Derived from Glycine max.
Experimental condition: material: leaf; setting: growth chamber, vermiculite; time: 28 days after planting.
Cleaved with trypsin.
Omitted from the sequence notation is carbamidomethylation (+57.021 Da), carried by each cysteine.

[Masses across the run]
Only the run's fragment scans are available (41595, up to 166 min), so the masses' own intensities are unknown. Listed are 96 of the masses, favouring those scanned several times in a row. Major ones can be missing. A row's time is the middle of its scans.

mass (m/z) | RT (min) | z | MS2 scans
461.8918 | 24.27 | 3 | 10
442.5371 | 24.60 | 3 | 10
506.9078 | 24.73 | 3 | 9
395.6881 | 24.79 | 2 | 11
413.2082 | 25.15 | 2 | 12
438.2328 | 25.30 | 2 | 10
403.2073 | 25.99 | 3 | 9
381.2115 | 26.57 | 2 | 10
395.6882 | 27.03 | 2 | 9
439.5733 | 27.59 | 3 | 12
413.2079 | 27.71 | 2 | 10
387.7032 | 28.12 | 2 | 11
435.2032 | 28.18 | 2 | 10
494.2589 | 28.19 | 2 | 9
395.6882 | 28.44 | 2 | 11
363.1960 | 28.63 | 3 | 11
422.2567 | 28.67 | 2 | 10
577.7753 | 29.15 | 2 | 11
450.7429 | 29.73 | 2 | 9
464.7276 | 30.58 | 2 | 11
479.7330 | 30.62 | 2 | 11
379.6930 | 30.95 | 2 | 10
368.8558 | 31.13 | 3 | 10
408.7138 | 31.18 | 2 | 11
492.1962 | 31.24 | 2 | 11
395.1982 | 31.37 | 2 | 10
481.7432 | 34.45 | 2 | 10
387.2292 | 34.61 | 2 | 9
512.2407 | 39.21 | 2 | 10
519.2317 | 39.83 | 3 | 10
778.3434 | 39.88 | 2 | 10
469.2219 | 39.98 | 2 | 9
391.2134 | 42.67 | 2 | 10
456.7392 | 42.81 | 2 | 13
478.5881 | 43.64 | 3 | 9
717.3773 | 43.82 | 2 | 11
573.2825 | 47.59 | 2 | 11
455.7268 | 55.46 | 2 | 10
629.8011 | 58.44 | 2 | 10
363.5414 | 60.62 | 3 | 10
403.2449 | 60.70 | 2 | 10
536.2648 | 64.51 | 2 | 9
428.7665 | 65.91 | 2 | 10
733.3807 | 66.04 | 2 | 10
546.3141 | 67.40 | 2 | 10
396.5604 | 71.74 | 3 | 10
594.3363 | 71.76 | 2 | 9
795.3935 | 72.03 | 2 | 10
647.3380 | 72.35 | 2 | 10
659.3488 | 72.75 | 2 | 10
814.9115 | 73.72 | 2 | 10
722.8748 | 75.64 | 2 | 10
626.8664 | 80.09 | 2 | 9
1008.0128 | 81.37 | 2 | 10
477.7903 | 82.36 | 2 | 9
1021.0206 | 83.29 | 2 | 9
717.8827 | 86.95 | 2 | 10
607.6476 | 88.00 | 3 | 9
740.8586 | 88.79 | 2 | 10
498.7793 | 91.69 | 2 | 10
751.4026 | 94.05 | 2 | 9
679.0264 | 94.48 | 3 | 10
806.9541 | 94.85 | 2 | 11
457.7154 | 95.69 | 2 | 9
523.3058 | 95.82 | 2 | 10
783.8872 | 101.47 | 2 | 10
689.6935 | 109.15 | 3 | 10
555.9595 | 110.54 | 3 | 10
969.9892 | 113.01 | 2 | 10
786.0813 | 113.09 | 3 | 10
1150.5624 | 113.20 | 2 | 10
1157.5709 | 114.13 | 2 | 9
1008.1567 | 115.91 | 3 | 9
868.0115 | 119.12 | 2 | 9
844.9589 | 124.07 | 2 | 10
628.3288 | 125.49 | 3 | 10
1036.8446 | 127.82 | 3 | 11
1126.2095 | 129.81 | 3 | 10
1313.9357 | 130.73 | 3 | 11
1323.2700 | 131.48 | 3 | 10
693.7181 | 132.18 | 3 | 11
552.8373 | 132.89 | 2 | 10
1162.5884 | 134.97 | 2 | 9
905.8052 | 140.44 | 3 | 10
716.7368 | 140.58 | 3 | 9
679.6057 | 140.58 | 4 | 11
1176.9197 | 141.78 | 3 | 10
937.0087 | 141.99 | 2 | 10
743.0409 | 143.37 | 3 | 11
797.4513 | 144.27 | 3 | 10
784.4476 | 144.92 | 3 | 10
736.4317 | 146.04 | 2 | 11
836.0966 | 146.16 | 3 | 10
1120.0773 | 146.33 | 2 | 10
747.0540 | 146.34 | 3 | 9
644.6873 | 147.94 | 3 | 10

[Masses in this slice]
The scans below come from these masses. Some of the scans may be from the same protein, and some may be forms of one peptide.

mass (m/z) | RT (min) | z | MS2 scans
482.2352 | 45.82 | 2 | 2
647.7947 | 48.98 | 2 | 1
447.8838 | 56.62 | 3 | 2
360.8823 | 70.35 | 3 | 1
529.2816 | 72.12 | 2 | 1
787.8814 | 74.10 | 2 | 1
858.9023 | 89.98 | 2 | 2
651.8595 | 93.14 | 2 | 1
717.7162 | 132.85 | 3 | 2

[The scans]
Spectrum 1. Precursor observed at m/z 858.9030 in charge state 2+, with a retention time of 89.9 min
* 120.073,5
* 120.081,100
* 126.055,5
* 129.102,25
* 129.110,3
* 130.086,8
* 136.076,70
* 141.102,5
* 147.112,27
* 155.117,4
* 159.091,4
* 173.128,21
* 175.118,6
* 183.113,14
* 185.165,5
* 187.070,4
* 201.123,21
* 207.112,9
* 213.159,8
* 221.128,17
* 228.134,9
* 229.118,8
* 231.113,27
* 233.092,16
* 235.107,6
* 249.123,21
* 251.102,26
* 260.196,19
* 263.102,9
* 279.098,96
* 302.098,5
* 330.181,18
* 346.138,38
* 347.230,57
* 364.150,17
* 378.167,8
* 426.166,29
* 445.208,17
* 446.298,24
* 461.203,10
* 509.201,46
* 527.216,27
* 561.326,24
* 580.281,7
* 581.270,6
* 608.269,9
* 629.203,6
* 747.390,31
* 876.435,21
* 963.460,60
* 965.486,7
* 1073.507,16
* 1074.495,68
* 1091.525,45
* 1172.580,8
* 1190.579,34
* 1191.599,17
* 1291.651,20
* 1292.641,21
What it could be:
  YDFTVQSEGEDVSLK (prob. 99%)
From: FAS1 domain-containing protein (LOC100799605, I1M665)
Peaks accounted for:
* 120.073,5 = ?
* 120.081,100 = imm(F)
* 126.055,5 = ?
* 129.102,25 = y1-H2O
* 129.110,3 = ?
* 130.086,8 = y1-NH3
* 136.076,70 = imm(Y)
* 141.102,5 = ?
* 147.112,27 = y1
* 155.117,4 = ?
* 159.091,4 = ?
* 173.128,21 = TV-CO internal
* 175.118,6 = ?
* 183.113,14 = TV-H2O internal
* 185.165,5 = ?
* 187.070,4 = EG internal
* 201.123,21 = TV internal
* 207.112,9 = ?
* 213.159,8 = ?
* 221.128,17 = FT-CO internal
* 228.134,9 = VQ internal
* 229.118,8 = ?
* 231.113,27 = FT-H2O internal
* 233.092,16 = ?
* 235.107,6 = DF-CO internal
* 249.123,21 = FT internal
* 251.102,26 = a2
* 260.196,19 = y2
* 263.102,9 = DF internal
* 279.098,96 = b2
* 302.098,5 = GED internal
* 330.181,18 = ?
* 346.138,38 = DFT-H2O internal
* 347.230,57 = y3
* 364.150,17 = DFT internal
* 378.167,8 = ?
* 426.166,29 = b3
* 445.208,17 = ?
* 446.298,24 = y4
* 461.203,10 = ?
* 509.201,46 = b4-H2O
* 527.216,27 = b4
* 561.326,24 = y5
* 580.281,7 = ?
* 581.270,6 = ?
* 608.269,9 = b5-H2O
* 629.203,6 = ?
* 747.390,31 = y7
* 876.435,21 = y8
* 963.460,60 = y9
* 965.486,7 = ?
* 1073.507,16 = y10-H2O
* 1074.495,68 = y10-NH3
* 1091.525,45 = y10
* 1172.580,8 = y11-H2O
* 1190.579,34 = y11
* 1191.599,17 = ?
* 1291.651,20 = y12
* 1292.641,21 = ?

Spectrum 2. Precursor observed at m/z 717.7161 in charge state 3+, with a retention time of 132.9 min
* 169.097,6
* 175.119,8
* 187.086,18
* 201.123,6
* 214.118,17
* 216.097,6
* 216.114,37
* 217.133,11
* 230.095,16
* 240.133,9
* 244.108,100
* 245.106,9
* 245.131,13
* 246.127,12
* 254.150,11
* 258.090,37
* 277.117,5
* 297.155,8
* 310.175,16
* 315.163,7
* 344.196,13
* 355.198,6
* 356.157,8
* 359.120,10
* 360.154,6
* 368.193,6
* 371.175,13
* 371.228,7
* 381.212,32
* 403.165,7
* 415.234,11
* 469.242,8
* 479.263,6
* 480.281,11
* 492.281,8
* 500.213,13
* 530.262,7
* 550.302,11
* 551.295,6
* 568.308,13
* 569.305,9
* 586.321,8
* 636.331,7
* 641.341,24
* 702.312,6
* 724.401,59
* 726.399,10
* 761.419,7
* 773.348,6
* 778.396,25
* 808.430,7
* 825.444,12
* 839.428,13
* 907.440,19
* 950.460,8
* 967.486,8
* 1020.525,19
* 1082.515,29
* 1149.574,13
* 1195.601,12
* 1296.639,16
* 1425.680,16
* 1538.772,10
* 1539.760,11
What it could be:
  VNTASIVGTLIDQDPFVAYK (prob. 99%)
From: FAS1 domain-containing protein (LOC100799605, I1M665)
Peaks accounted for:
* 169.097,6 = ?
* 175.119,8 = ?
* 187.086,18 = ?
* 201.123,6 = ?
* 214.118,17 = b2
* 216.097,6 = ?
* 216.114,37 = ?
* 217.133,11 = ?
* 230.095,16 = ?
* 240.133,9 = ?
* 244.108,100 = ?
* 245.106,9 = ?
* 245.131,13 = ?
* 246.127,12 = ?
* 254.150,11 = ?
* 258.090,37 = ?
* 277.117,5 = ?
* 297.155,8 = b3-H2O
* 310.175,16 = y2
* 315.163,7 = b3
* 344.196,13 = PFV internal
* 355.198,6 = ?
* 356.157,8 = ?
* 359.120,10 = DQD internal
* 360.154,6 = DPF internal
* 368.193,6 = b4-H2O
* 371.175,13 = ?
* 371.228,7 = ASIV internal
* 381.212,32 = y3
* 403.165,7 = ?
* 415.234,11 = PFVA internal
* 469.242,8 = ?
* 479.263,6 = ?
* 480.281,11 = y4
* 492.281,8 = ?
* 500.213,13 = ?
* 530.262,7 = ?
* 550.302,11 = ?
* 551.295,6 = ?
* 568.308,13 = b6-H2O
* 569.305,9 = ?
* 586.321,8 = b6
* 636.331,7 = ?
* 641.341,24 = ?
* 702.312,6 = ?
* 724.401,59 = y6
* 726.399,10 = ?
* 761.419,7 = ?
* 773.348,6 = ?
* 778.396,25 = ?
* 808.430,7 = ?
* 825.444,12 = b9-H2O
* 839.428,13 = y7
* 907.440,19 = ?
* 950.460,8 = y8-NH3
* 967.486,8 = y8
* 1020.525,19 = ?
* 1082.515,29 = y9
* 1149.574,13 = ?
* 1195.601,12 = y10
* 1296.639,16 = ?
* 1425.680,16 = ?
* 1538.772,10 = ?
* 1539.760,11 = ?
Likely co-fragmented peptide: GWIPCLEFELEHGFVYR (3+, m/z 718.02): y1 (175.119); b2 (244.108); y5 (641.341); y6 (778.396); y7 (907.440); y8 (1020.525); y9 (1149.574); y10 (1296.639); y11 (1425.680)

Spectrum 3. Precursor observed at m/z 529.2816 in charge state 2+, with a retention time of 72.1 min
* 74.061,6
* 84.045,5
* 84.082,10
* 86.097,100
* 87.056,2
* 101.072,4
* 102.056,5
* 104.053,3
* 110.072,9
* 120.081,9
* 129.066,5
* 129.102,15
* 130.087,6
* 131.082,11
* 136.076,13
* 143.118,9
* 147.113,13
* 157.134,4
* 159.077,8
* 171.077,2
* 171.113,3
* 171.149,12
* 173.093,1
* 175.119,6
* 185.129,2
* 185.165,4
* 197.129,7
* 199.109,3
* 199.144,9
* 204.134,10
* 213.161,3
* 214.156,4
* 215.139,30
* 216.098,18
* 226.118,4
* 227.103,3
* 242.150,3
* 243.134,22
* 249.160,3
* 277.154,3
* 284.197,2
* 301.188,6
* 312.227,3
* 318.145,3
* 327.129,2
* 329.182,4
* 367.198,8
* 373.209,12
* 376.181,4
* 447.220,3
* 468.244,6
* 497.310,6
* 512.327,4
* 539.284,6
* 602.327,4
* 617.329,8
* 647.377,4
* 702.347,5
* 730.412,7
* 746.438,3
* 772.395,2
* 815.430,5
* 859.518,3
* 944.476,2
What it could be:
  IELYATYGK (prob. 99%)
From: 2Fe-2S ferredoxin-type domain-containing protein (LOC100807125, I1MWM4)
Peaks accounted for:
* 74.061,6 = imm(T)
* 84.045,5 = imm(E-H2O)
* 84.082,10 = imm(K-NH3)
* 86.097,100 = imm(L/I)
* 87.056,2 = ?
* 101.072,4 = ?
* 102.056,5 = imm(E)
* 104.053,3 = ?
* 110.072,9 = ?
* 120.081,9 = ?
* 129.066,5 = ?
* 129.102,15 = y1-H2O
* 130.087,6 = y1-NH3
* 131.082,11 = ?
* 136.076,13 = imm(Y)
* 143.118,9 = ?
* 147.113,13 = y1
* 157.134,4 = ?
* 159.077,8 = ?
* 171.077,2 = ?
* 171.113,3 = ?
* 171.149,12 = ?
* 173.093,1 = AT internal
* 175.119,6 = ?
* 185.129,2 = ?
* 185.165,4 = ?
* 197.129,7 = ?
* 199.109,3 = ?
* 199.144,9 = ?
* 204.134,10 = y2
* 213.161,3 = ?
* 214.156,4 = ?
* 215.139,30 = a2
* 216.098,18 = ?
* 226.118,4 = ?
* 227.103,3 = ?
* 242.150,3 = ?
* 243.134,22 = b2
* 249.160,3 = LY-CO internal
* 277.154,3 = LY internal
* 284.197,2 = ?
* 301.188,6 = ?
* 312.227,3 = ?
* 318.145,3 = ?
* 327.129,2 = ?
* 329.182,4 = ?
* 367.198,8 = y3
* 373.209,12 = ?
* 376.181,4 = ?
* 447.220,3 = ?
* 468.244,6 = y4
* 497.310,6 = ?
* 512.327,4 = ?
* 539.284,6 = y5
* 602.327,4 = ?
* 617.329,8 = ?
* 647.377,4 = ?
* 702.347,5 = y6
* 730.412,7 = ?
* 746.438,3 = ?
* 772.395,2 = ?
* 815.430,5 = y7
* 859.518,3 = ?
* 944.476,2 = y8

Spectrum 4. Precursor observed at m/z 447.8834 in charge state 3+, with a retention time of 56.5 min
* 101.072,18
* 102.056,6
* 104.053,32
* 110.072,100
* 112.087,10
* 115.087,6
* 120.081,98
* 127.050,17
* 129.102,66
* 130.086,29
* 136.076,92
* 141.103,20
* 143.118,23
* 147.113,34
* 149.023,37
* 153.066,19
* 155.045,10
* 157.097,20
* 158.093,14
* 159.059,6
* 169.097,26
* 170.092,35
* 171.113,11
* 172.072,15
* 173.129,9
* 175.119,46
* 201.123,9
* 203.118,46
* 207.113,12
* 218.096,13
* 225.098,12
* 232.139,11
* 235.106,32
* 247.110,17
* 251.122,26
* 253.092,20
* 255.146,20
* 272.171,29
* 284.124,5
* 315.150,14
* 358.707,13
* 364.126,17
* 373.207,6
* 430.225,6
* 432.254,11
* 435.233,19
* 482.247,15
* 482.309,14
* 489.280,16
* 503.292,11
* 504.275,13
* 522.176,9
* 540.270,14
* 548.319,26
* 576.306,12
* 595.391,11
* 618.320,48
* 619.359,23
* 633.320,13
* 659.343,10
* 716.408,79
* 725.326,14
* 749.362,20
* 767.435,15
What it could be:
  NMQDHPAIYPR (prob. 99%)
From: alcohol dehydrogenase (LOC100788587, I1JIQ4)
Peaks accounted for:
* 101.072,18 = imm(Q)
* 102.056,6 = ?
* 104.053,32 = imm(M)
* 110.072,100 = imm(H)
* 112.087,10 = imm(R-NH3)
* 115.087,6 = ?
* 120.081,98 = ?
* 127.050,17 = ?
* 129.102,66 = ?
* 130.086,29 = ?
* 136.076,92 = imm(Y)
* 141.103,20 = ?
* 143.118,23 = ?
* 147.113,34 = ?
* 149.023,37 = ?
* 153.066,19 = ?
* 155.045,10 = ?
* 157.097,20 = ?
* 158.093,14 = y1-NH3
* 159.059,6 = ?
* 169.097,26 = ?
* 170.092,35 = ?
* 171.113,11 = ?
* 172.072,15 = ?
* 173.129,9 = ?
* 175.119,46 = y1
* 201.123,9 = ?
* 203.118,46 = ?
* 207.113,12 = ?
* 218.096,13 = a2
* 225.098,12 = ?
* 232.139,11 = ?
* 235.106,32 = ?
* 247.110,17 = ?
* 251.122,26 = ?
* 253.092,20 = ?
* 255.146,20 = y2-NH3
* 272.171,29 = y2
* 284.124,5 = ?
* 315.150,14 = ?
* 358.707,13 = y6 2+
* 364.126,17 = ?
* 373.207,6 = ?
* 430.225,6 = ?
* 432.254,11 = ?
* 435.233,19 = y3
* 482.247,15 = ?
* 482.309,14 = ?
* 489.280,16 = ?
* 503.292,11 = ?
* 504.275,13 = ?
* 522.176,9 = ?
* 540.270,14 = y9-NH3 2+
* 548.319,26 = y4
* 576.306,12 = ?
* 595.391,11 = ?
* 618.320,48 = ?
* 619.359,23 = y5
* 633.320,13 = ?
* 659.343,10 = ?
* 716.408,79 = y6
* 725.326,14 = ?
* 749.362,20 = ?
* 767.435,15 = ?

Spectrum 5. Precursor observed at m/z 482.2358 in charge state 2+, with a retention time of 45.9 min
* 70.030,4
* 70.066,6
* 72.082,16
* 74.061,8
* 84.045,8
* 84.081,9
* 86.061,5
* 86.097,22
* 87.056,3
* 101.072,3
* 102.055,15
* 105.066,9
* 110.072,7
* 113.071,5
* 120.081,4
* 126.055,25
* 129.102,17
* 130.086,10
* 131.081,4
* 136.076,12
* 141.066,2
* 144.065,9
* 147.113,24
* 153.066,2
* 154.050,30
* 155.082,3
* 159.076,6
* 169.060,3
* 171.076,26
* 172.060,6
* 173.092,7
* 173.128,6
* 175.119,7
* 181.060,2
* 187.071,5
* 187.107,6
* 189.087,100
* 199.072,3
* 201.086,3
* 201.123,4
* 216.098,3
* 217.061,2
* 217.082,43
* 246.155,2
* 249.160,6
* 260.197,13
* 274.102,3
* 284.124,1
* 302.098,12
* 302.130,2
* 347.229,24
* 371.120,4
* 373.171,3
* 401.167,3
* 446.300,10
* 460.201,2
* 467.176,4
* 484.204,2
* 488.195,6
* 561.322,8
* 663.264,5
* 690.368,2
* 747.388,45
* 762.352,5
Compared with scan 1, the neutral mass is about 753.33 Da lighter. Shared peaks include that scan's y1, y2, y3, y4, y5 and y7.
What it could be:
  SEGEDVSLK (prob. 99%)
From: FAS1 domain-containing protein (LOC100799605, I1M665)
Peaks accounted for:
* 70.030,4 = ?
* 70.066,6 = ?
* 72.082,16 = imm(V)
* 74.061,8 = ?
* 84.045,8 = imm(E-H2O)
* 84.081,9 = imm(K-NH3)
* 86.061,5 = ?
* 86.097,22 = imm(L/I)
* 87.056,3 = ?
* 101.072,3 = ?
* 102.055,15 = imm(E)
* 105.066,9 = ?
* 110.072,7 = ?
* 113.071,5 = ?
* 120.081,4 = ?
* 126.055,25 = ?
* 129.102,17 = y1-H2O
* 130.086,10 = y1-NH3
* 131.081,4 = ?
* 136.076,12 = ?
* 141.066,2 = ?
* 144.065,9 = ?
* 147.113,24 = y1
* 153.066,2 = ?
* 154.050,30 = ?
* 155.082,3 = ?
* 159.076,6 = EG-CO internal
* 169.060,3 = EG-H2O internal
* 171.076,26 = ?
* 172.060,6 = ?
* 173.092,7 = ?
* 173.128,6 = SL-CO internal
* 175.119,7 = ?
* 181.060,2 = ?
* 187.071,5 = EG internal
* 187.107,6 = VS internal
* 189.087,100 = a2
* 199.072,3 = b2-H2O
* 201.086,3 = ?
* 201.123,4 = SL internal
* 216.098,3 = ?
* 217.061,2 = ?
* 217.082,43 = b2
* 246.155,2 = ?
* 249.160,6 = ?
* 260.197,13 = y2
* 274.102,3 = b3
* 284.124,1 = ?
* 302.098,12 = GED internal
* 302.130,2 = ?
* 347.229,24 = y3
* 371.120,4 = ?
* 373.171,3 = ?
* 401.167,3 = GEDV internal
* 446.300,10 = y4
* 460.201,2 = ?
* 467.176,4 = ?
* 484.204,2 = ?
* 488.195,6 = ?
* 561.322,8 = y5
* 663.264,5 = ?
* 690.368,2 = y6
* 747.388,45 = y7
* 762.352,5 = ?

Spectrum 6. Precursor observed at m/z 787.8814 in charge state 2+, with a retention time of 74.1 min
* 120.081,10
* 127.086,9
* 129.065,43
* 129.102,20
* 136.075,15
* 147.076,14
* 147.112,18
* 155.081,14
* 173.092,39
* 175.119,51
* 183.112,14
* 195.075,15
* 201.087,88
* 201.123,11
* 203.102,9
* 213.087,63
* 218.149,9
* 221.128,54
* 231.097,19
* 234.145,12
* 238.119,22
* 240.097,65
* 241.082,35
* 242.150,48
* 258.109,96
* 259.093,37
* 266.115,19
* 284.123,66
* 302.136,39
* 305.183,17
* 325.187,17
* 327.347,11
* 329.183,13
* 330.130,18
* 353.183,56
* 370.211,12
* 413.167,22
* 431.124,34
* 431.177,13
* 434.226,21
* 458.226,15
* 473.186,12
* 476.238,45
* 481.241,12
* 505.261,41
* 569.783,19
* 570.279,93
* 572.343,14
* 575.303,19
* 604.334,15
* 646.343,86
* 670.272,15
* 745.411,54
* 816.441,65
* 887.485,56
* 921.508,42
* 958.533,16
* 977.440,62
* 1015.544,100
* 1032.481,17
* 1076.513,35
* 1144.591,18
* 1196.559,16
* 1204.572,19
What it could be:
  ETAEEGAAAVAVEEAK (prob. 99%)
From: 40S ribosomal protein S8 (C6T514)
Peaks accounted for:
* 120.081,10 = ?
* 127.086,9 = ?
* 129.065,43 = ?
* 129.102,20 = y1-H2O
* 136.075,15 = ?
* 147.076,14 = ?
* 147.112,18 = y1
* 155.081,14 = ?
* 173.092,39 = ?
* 175.119,51 = ?
* 183.112,14 = ?
* 195.075,15 = ?
* 201.087,88 = ?
* 201.123,11 = y2-NH3
* 203.102,9 = a2
* 213.087,63 = b2-H2O
* 218.149,9 = y2
* 221.128,54 = ?
* 231.097,19 = b2
* 234.145,12 = ?
* 238.119,22 = ?
* 240.097,65 = EGA-H2O internal
* 241.082,35 = ?
* 242.150,48 = AAV internal
* 258.109,96 = EGA internal
* 259.093,37 = ?
* 266.115,19 = ?
* 284.123,66 = b3-H2O
* 302.136,39 = b3
* 305.183,17 = ?
* 325.187,17 = ?
* 327.347,11 = ?
* 329.183,13 = y3-H2O
* 330.130,18 = AEE internal
* 353.183,56 = ?
* 370.211,12 = ?
* 413.167,22 = b4-H2O
* 431.124,34 = ?
* 431.177,13 = b4
* 434.226,21 = ?
* 458.226,15 = y4-H2O
* 473.186,12 = ?
* 476.238,45 = y4
* 481.241,12 = ?
* 505.261,41 = ?
* 569.783,19 = ?
* 570.279,93 = ?
* 572.343,14 = ?
* 575.303,19 = y5
* 604.334,15 = ?
* 646.343,86 = y6
* 670.272,15 = b7-H2O
* 745.411,54 = y7
* 816.441,65 = y8
* 887.485,56 = y9
* 921.508,42 = ?
* 958.533,16 = y10
* 977.440,62 = ?
* 1015.544,100 = y11
* 1032.481,17 = ?
* 1076.513,35 = ?
* 1144.591,18 = y12
* 1196.559,16 = ?
* 1204.572,19 = ?

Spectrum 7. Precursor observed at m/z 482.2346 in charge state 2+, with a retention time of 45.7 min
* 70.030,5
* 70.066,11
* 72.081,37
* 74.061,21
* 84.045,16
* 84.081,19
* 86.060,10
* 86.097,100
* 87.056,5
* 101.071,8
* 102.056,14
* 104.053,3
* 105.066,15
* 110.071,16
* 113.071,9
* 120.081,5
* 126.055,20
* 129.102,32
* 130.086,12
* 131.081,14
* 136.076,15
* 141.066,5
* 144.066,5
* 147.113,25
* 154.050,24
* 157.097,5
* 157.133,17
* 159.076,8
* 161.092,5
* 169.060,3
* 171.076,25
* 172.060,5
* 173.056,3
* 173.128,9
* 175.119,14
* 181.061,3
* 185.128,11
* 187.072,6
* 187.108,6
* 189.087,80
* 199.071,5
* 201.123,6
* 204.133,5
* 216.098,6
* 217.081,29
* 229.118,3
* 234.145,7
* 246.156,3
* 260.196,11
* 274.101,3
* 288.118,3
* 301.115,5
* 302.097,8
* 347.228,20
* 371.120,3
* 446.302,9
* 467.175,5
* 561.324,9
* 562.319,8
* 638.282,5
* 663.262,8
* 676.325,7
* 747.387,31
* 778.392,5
The same precursor as scan 5 and at about the same time. Recurring here: scan 5's b2, b3, y1, y2, y3, y5 and y7.
What it could be:
  SEGEDVSLK (prob. 99%)
From: FAS1 domain-containing protein (LOC100799605, I1M665)
Peaks accounted for:
* 70.030,5 = ?
* 70.066,11 = ?
* 72.081,37 = imm(V)
* 74.061,21 = ?
* 84.045,16 = imm(E-H2O)
* 84.081,19 = imm(K-NH3)
* 86.060,10 = ?
* 86.097,100 = imm(L/I)
* 87.056,5 = ?
* 101.071,8 = ?
* 102.056,14 = imm(E)
* 104.053,3 = ?
* 105.066,15 = ?
* 110.071,16 = ?
* 113.071,9 = ?
* 120.081,5 = ?
* 126.055,20 = ?
* 129.102,32 = y1-H2O
* 130.086,12 = y1-NH3
* 131.081,14 = ?
* 136.076,15 = ?
* 141.066,5 = ?
* 144.066,5 = ?
* 147.113,25 = y1
* 154.050,24 = ?
* 157.097,5 = ?
* 157.133,17 = ?
* 159.076,8 = EG-CO internal
* 161.092,5 = ?
* 169.060,3 = EG-H2O internal
* 171.076,25 = ?
* 172.060,5 = ?
* 173.056,3 = ?
* 173.128,9 = SL-CO internal
* 175.119,14 = ?
* 181.061,3 = ?
* 185.128,11 = ?
* 187.072,6 = EG internal
* 187.108,6 = VS internal
* 189.087,80 = a2
* 199.071,5 = b2-H2O
* 201.123,6 = SL internal
* 204.133,5 = ?
* 216.098,6 = ?
* 217.081,29 = b2
* 229.118,3 = ?
* 234.145,7 = ?
* 246.156,3 = ?
* 260.196,11 = y2
* 274.101,3 = b3
* 288.118,3 = ?
* 301.115,5 = ?
* 302.097,8 = GED internal
* 347.228,20 = y3
* 371.120,3 = ?
* 446.302,9 = ?
* 467.175,5 = ?
* 561.324,9 = y5
* 562.319,8 = ?
* 638.282,5 = ?
* 663.262,8 = ?
* 676.325,7 = ?
* 747.387,31 = y7
* 778.392,5 = ?

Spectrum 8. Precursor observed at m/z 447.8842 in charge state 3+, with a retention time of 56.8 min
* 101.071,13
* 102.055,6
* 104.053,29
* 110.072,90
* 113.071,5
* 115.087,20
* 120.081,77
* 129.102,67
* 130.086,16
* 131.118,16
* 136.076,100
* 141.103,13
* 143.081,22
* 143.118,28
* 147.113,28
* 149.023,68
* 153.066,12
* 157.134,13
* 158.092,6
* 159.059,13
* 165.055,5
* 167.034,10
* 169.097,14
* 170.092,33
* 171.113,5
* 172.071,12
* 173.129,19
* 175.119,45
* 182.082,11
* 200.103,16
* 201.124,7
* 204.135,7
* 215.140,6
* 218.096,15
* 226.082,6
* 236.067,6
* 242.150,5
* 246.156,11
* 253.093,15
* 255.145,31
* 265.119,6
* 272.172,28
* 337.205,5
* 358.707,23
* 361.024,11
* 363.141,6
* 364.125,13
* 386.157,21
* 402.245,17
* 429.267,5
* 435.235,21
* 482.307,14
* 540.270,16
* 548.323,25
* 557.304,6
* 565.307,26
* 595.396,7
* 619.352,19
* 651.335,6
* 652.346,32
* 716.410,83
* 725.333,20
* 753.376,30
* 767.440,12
The same precursor as scan 4 and at about the same time. Shared peaks include that scan's y1, y2, y3, y4, y5, y6 and y6 2+.
What it could be:
  NMQDHPAIYPR (prob. 99%)
From: alcohol dehydrogenase (LOC100788587, I1JIQ4)
Peaks accounted for:
* 101.071,13 = imm(Q)
* 102.055,6 = ?
* 104.053,29 = imm(M)
* 110.072,90 = imm(H)
* 113.071,5 = ?
* 115.087,20 = ?
* 120.081,77 = ?
* 129.102,67 = ?
* 130.086,16 = ?
* 131.118,16 = ?
* 136.076,100 = imm(Y)
* 141.103,13 = ?
* 143.081,22 = ?
* 143.118,28 = ?
* 147.113,28 = ?
* 149.023,68 = ?
* 153.066,12 = ?
* 157.134,13 = ?
* 158.092,6 = y1-NH3
* 159.059,13 = ?
* 165.055,5 = ?
* 167.034,10 = ?
* 169.097,14 = ?
* 170.092,33 = ?
* 171.113,5 = ?
* 172.071,12 = ?
* 173.129,19 = ?
* 175.119,45 = y1
* 182.082,11 = ?
* 200.103,16 = ?
* 201.124,7 = ?
* 204.135,7 = ?
* 215.140,6 = ?
* 218.096,15 = a2
* 226.082,6 = ?
* 236.067,6 = ?
* 242.150,5 = ?
* 246.156,11 = ?
* 253.093,15 = ?
* 255.145,31 = y2-NH3
* 265.119,6 = ?
* 272.172,28 = y2
* 337.205,5 = ?
* 358.707,23 = y6 2+
* 361.024,11 = ?
* 363.141,6 = ?
* 364.125,13 = ?
* 386.157,21 = ?
* 402.245,17 = ?
* 429.267,5 = ?
* 435.235,21 = y3
* 482.307,14 = ?
* 540.270,16 = y9-NH3 2+
* 548.323,25 = y4
* 557.304,6 = ?
* 565.307,26 = ?
* 595.396,7 = ?
* 619.352,19 = y5
* 651.335,6 = ?
* 652.346,32 = ?
* 716.410,83 = y6
* 725.333,20 = ?
* 753.376,30 = ?
* 767.440,12 = ?

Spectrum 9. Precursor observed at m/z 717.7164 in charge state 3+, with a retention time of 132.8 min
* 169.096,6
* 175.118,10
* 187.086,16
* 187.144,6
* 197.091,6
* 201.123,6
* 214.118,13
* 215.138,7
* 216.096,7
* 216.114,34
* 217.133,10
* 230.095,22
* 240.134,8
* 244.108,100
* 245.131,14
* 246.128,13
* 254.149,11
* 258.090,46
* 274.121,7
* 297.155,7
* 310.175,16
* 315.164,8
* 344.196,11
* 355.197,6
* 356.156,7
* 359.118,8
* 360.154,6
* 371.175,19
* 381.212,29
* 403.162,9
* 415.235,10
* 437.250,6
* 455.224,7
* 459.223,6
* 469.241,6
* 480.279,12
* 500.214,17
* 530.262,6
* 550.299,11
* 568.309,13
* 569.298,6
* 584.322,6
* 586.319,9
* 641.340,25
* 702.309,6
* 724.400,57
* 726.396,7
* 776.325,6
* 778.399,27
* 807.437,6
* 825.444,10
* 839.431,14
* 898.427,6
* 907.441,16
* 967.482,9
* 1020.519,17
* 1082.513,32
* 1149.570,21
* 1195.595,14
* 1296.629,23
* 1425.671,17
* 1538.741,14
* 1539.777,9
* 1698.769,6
Same precursor as scan 2 and at about the same time. Shared peaks include that scan's y2, y3, y4, y6, y7, y8, y9 and y10.
What it could be:
  VNTASIVGTLIDQDPFVAYK (prob. 99%)
From: FAS1 domain-containing protein (LOC100799605, I1M665)
Peaks accounted for:
* 169.096,6 = ?
* 175.118,10 = ?
* 187.086,16 = ?
* 187.144,6 = ?
* 197.091,6 = b2-NH3
* 201.123,6 = ?
* 214.118,13 = b2
* 215.138,7 = ?
* 216.096,7 = ?
* 216.114,34 = ?
* 217.133,10 = ?
* 230.095,22 = ?
* 240.134,8 = ?
* 244.108,100 = ?
* 245.131,14 = ?
* 246.128,13 = ?
* 254.149,11 = ?
* 258.090,46 = ?
* 274.121,7 = ?
* 297.155,7 = b3-H2O
* 310.175,16 = y2
* 315.164,8 = b3
* 344.196,11 = PFV internal
* 355.197,6 = ?
* 356.156,7 = ?
* 359.118,8 = DQD internal
* 360.154,6 = DPF internal
* 371.175,19 = ?
* 381.212,29 = y3
* 403.162,9 = ?
* 415.235,10 = PFVA internal
* 437.250,6 = ?
* 455.224,7 = b5-H2O
* 459.223,6 = DPFV internal
* 469.241,6 = ?
* 480.279,12 = y4
* 500.214,17 = ?
* 530.262,6 = ?
* 550.299,11 = ?
* 568.309,13 = b6-H2O
* 569.298,6 = ?
* 584.322,6 = ?
* 586.319,9 = b6
* 641.340,25 = ?
* 702.309,6 = ?
* 724.400,57 = y6
* 726.396,7 = ?
* 776.325,6 = ?
* 778.399,27 = ?
* 807.437,6 = ?
* 825.444,10 = b9-H2O
* 839.431,14 = y7
* 898.427,6 = ?
* 907.441,16 = ?
* 967.482,9 = y8
* 1020.519,17 = ?
* 1082.513,32 = y9
* 1149.570,21 = ?
* 1195.595,14 = y10
* 1296.629,23 = ?
* 1425.671,17 = ?
* 1538.741,14 = ?
* 1539.777,9 = ?
* 1698.769,6 = ?
Likely co-fragmented peptide: GWIPCLEFELEHGFVYR (3+, m/z 718.02): y1 (175.118); b2 (244.108); y3 (437.250); y5 (641.340); y6 (778.399); y7 (907.441); y8 (1020.519); y9 (1149.570); y10 (1296.629); y11 (1425.671)

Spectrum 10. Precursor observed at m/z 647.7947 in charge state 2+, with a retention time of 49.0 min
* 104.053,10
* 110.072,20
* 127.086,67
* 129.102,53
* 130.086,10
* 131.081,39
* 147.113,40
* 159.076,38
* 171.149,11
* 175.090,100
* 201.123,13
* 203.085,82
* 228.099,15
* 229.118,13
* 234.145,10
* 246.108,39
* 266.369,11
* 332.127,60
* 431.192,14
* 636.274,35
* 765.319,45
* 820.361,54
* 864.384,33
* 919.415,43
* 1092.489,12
What it could be:
  AMEVVEGSEESK (prob. 99%)
From: 50S ribosomal protein L34 (LOC100527162, C6T3H4)
Peaks accounted for:
* 104.053,10 = imm(M)
* 110.072,20 = ?
* 127.086,67 = ?
* 129.102,53 = y1-H2O
* 130.086,10 = y1-NH3
* 131.081,39 = ?
* 147.113,40 = y1
* 159.076,38 = ?
* 171.149,11 = ?
* 175.090,100 = a2
* 201.123,13 = EV-CO internal
* 203.085,82 = b2
* 228.099,15 = ?
* 229.118,13 = EV internal
* 234.145,10 = y2
* 246.108,39 = ?
* 266.369,11 = ?
* 332.127,60 = b3
* 431.192,14 = b4
* 636.274,35 = y6
* 765.319,45 = y7
* 820.361,54 = ?
* 864.384,33 = y8
* 919.415,43 = ?
* 1092.489,12 = y10

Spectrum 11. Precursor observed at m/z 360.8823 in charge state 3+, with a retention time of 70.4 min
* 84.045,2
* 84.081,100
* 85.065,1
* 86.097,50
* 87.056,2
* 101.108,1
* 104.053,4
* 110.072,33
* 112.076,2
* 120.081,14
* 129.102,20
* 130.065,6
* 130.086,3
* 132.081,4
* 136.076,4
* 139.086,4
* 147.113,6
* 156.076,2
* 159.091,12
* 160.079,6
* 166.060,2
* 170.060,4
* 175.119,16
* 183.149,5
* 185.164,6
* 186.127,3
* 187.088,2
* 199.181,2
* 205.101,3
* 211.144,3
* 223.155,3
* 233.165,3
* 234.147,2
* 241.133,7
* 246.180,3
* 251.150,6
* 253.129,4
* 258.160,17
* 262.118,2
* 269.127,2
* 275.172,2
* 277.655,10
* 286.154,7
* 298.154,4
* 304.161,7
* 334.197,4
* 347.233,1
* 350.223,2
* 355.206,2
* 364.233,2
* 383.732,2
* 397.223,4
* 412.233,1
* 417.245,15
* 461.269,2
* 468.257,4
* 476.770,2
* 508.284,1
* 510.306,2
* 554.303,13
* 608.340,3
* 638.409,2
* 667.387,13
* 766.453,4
What it could be:
  KWVIHIER (prob. 99%)
From: KOW domain-containing protein (LOC100788996, C6TFI8)
Peaks accounted for:
* 84.045,2 = imm(E-H2O)
* 84.081,100 = imm(K-NH3)
* 85.065,1 = ?
* 86.097,50 = imm(L/I)
* 87.056,2 = ?
* 101.108,1 = a1
* 104.053,4 = ?
* 110.072,33 = imm(H)
* 112.076,2 = ?
* 120.081,14 = ?
* 129.102,20 = ?
* 130.065,6 = ?
* 130.086,3 = ?
* 132.081,4 = ?
* 136.076,4 = ?
* 139.086,4 = ?
* 147.113,6 = ?
* 156.076,2 = ?
* 159.091,12 = imm(W)
* 160.079,6 = ?
* 166.060,2 = ?
* 170.060,4 = ?
* 175.119,16 = y1
* 183.149,5 = ?
* 185.164,6 = ?
* 186.127,3 = ?
* 187.088,2 = ?
* 199.181,2 = ?
* 205.101,3 = ?
* 211.144,3 = ?
* 223.155,3 = IH-CO internal
* 233.165,3 = ?
* 234.147,2 = ?
* 241.133,7 = ?
* 246.180,3 = ?
* 251.150,6 = IH internal
* 253.129,4 = ?
* 258.160,17 = WV-CO internal
* 262.118,2 = ?
* 269.127,2 = ?
* 275.172,2 = ?
* 277.655,10 = y4 2+
* 286.154,7 = WV internal
* 298.154,4 = b2-NH3
* 304.161,7 = y2
* 334.197,4 = y5 2+
* 347.233,1 = ?
* 350.223,2 = ?
* 355.206,2 = parent-NH3 3+
* 364.233,2 = IHI internal
* 383.732,2 = y6 2+
* 397.223,4 = b3-NH3
* 412.233,1 = ?
* 417.245,15 = y3
* 461.269,2 = ?
* 468.257,4 = y7-NH3 2+
* 476.770,2 = y7 2+
* 508.284,1 = ?
* 510.306,2 = b4-NH3
* 554.303,13 = y4
* 608.340,3 = ?
* 638.409,2 = ?
* 667.387,13 = y5
* 766.453,4 = y6

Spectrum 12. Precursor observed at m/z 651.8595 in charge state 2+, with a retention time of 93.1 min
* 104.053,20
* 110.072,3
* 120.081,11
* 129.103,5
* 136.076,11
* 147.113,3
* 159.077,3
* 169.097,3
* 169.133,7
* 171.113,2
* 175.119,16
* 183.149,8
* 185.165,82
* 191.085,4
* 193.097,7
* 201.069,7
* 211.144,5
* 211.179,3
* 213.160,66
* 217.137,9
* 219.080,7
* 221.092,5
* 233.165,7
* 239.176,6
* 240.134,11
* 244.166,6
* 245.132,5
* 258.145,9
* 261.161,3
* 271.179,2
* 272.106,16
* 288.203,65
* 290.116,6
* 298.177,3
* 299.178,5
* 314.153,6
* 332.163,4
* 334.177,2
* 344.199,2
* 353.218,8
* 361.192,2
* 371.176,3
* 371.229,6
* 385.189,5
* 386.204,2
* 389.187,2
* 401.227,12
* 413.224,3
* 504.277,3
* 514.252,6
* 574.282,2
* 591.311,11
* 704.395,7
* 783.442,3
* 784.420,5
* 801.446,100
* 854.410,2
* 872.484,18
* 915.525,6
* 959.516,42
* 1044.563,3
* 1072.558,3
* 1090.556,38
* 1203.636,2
What it could be:
  VLMSAPLSTDLR (prob. 99%)
From: KOW domain-containing protein (LOC100788996, C6TFI8)
Peaks accounted for:
* 104.053,20 = imm(M)
* 110.072,3 = ?
* 120.081,11 = ?
* 129.103,5 = ?
* 136.076,11 = ?
* 147.113,3 = ?
* 159.077,3 = SA internal
* 169.097,3 = AP internal
* 169.133,7 = ?
* 171.113,2 = ?
* 175.119,16 = y1
* 183.149,8 = PL-CO internal
* 185.165,82 = a2
* 191.085,4 = MS-CO internal
* 193.097,7 = ?
* 201.069,7 = MS-H2O internal
* 211.144,5 = PL internal
* 211.179,3 = ?
* 213.160,66 = b2
* 217.137,9 = LM-CO internal
* 219.080,7 = MS internal
* 221.092,5 = ?
* 233.165,7 = ?
* 239.176,6 = ?
* 240.134,11 = ?
* 244.166,6 = ?
* 245.132,5 = LM internal
* 258.145,9 = ?
* 261.161,3 = ?
* 271.179,2 = y2-NH3
* 272.106,16 = MSA-H2O internal
* 288.203,65 = y2
* 290.116,6 = MSA internal
* 298.177,3 = PLS internal
* 299.178,5 = ?
* 314.153,6 = LMS-H2O internal
* 332.163,4 = LMS internal
* 334.177,2 = ?
* 344.199,2 = b3
* 353.218,8 = ?
* 361.192,2 = ?
* 371.176,3 = ?
* 371.229,6 = ?
* 385.189,5 = ?
* 386.204,2 = y3-NH3
* 389.187,2 = ?
* 401.227,12 = y7 2+
* 413.224,3 = b4-H2O
* 504.277,3 = y4
* 514.252,6 = PLSTD internal
* 574.282,2 = y5-NH3
* 591.311,11 = y5
* 704.395,7 = y6
* 783.442,3 = y7-H2O
* 784.420,5 = y7-NH3
* 801.446,100 = y7
* 854.410,2 = ?
* 872.484,18 = y8
* 915.525,6 = ?
* 959.516,42 = y9
* 1044.563,3 = ?
* 1072.558,3 = ?
* 1090.556,38 = y10
* 1203.636,2 = y11

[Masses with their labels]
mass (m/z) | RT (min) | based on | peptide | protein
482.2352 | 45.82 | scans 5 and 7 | SEGEDVSLK | FAS1 domain-containing protein (I1M665)
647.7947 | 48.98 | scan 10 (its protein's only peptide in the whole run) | AMEVVEGSEESK | 50S ribosomal protein L34 (C6T3H4) (rests on one peptide)
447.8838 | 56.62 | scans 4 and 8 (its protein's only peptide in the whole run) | NMQDHPAIYPR | alcohol dehydrogenase (I1JIQ4) (rests on one peptide)
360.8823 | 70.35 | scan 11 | KWVIHIER | KOW domain-containing protein (C6TFI8)
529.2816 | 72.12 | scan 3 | IELYATYGK | 2Fe-2S ferredoxin-type domain-containing protein (I1MWM4)
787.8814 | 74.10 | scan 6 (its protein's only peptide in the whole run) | ETAEEGAAAVAVEEAK | 40S ribosomal protein S8 (C6T514) (rests on one peptide)
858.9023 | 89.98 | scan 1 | YDFTVQSEGEDVSLK | FAS1 domain-containing protein (I1M665)
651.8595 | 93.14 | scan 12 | VLMSAPLSTDLR | KOW domain-containing protein (C6TFI8)
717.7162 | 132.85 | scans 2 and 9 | VNTASIVGTLIDQDPFVAYK | FAS1 domain-containing protein (I1M665)

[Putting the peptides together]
- Scans 1, 2, 5, 7 and 9: 3 peptides of FAS1 domain-containing protein (LOC100799605, I1M665). These scans cover residues 319-333 and 336-355 of its 443 residues.
- Scans 11 and 12: 2 peptides of KOW domain-containing protein (LOC100788996, C6TFI8). These scans cover residues 28-39 and 76-83 of its 146 residues.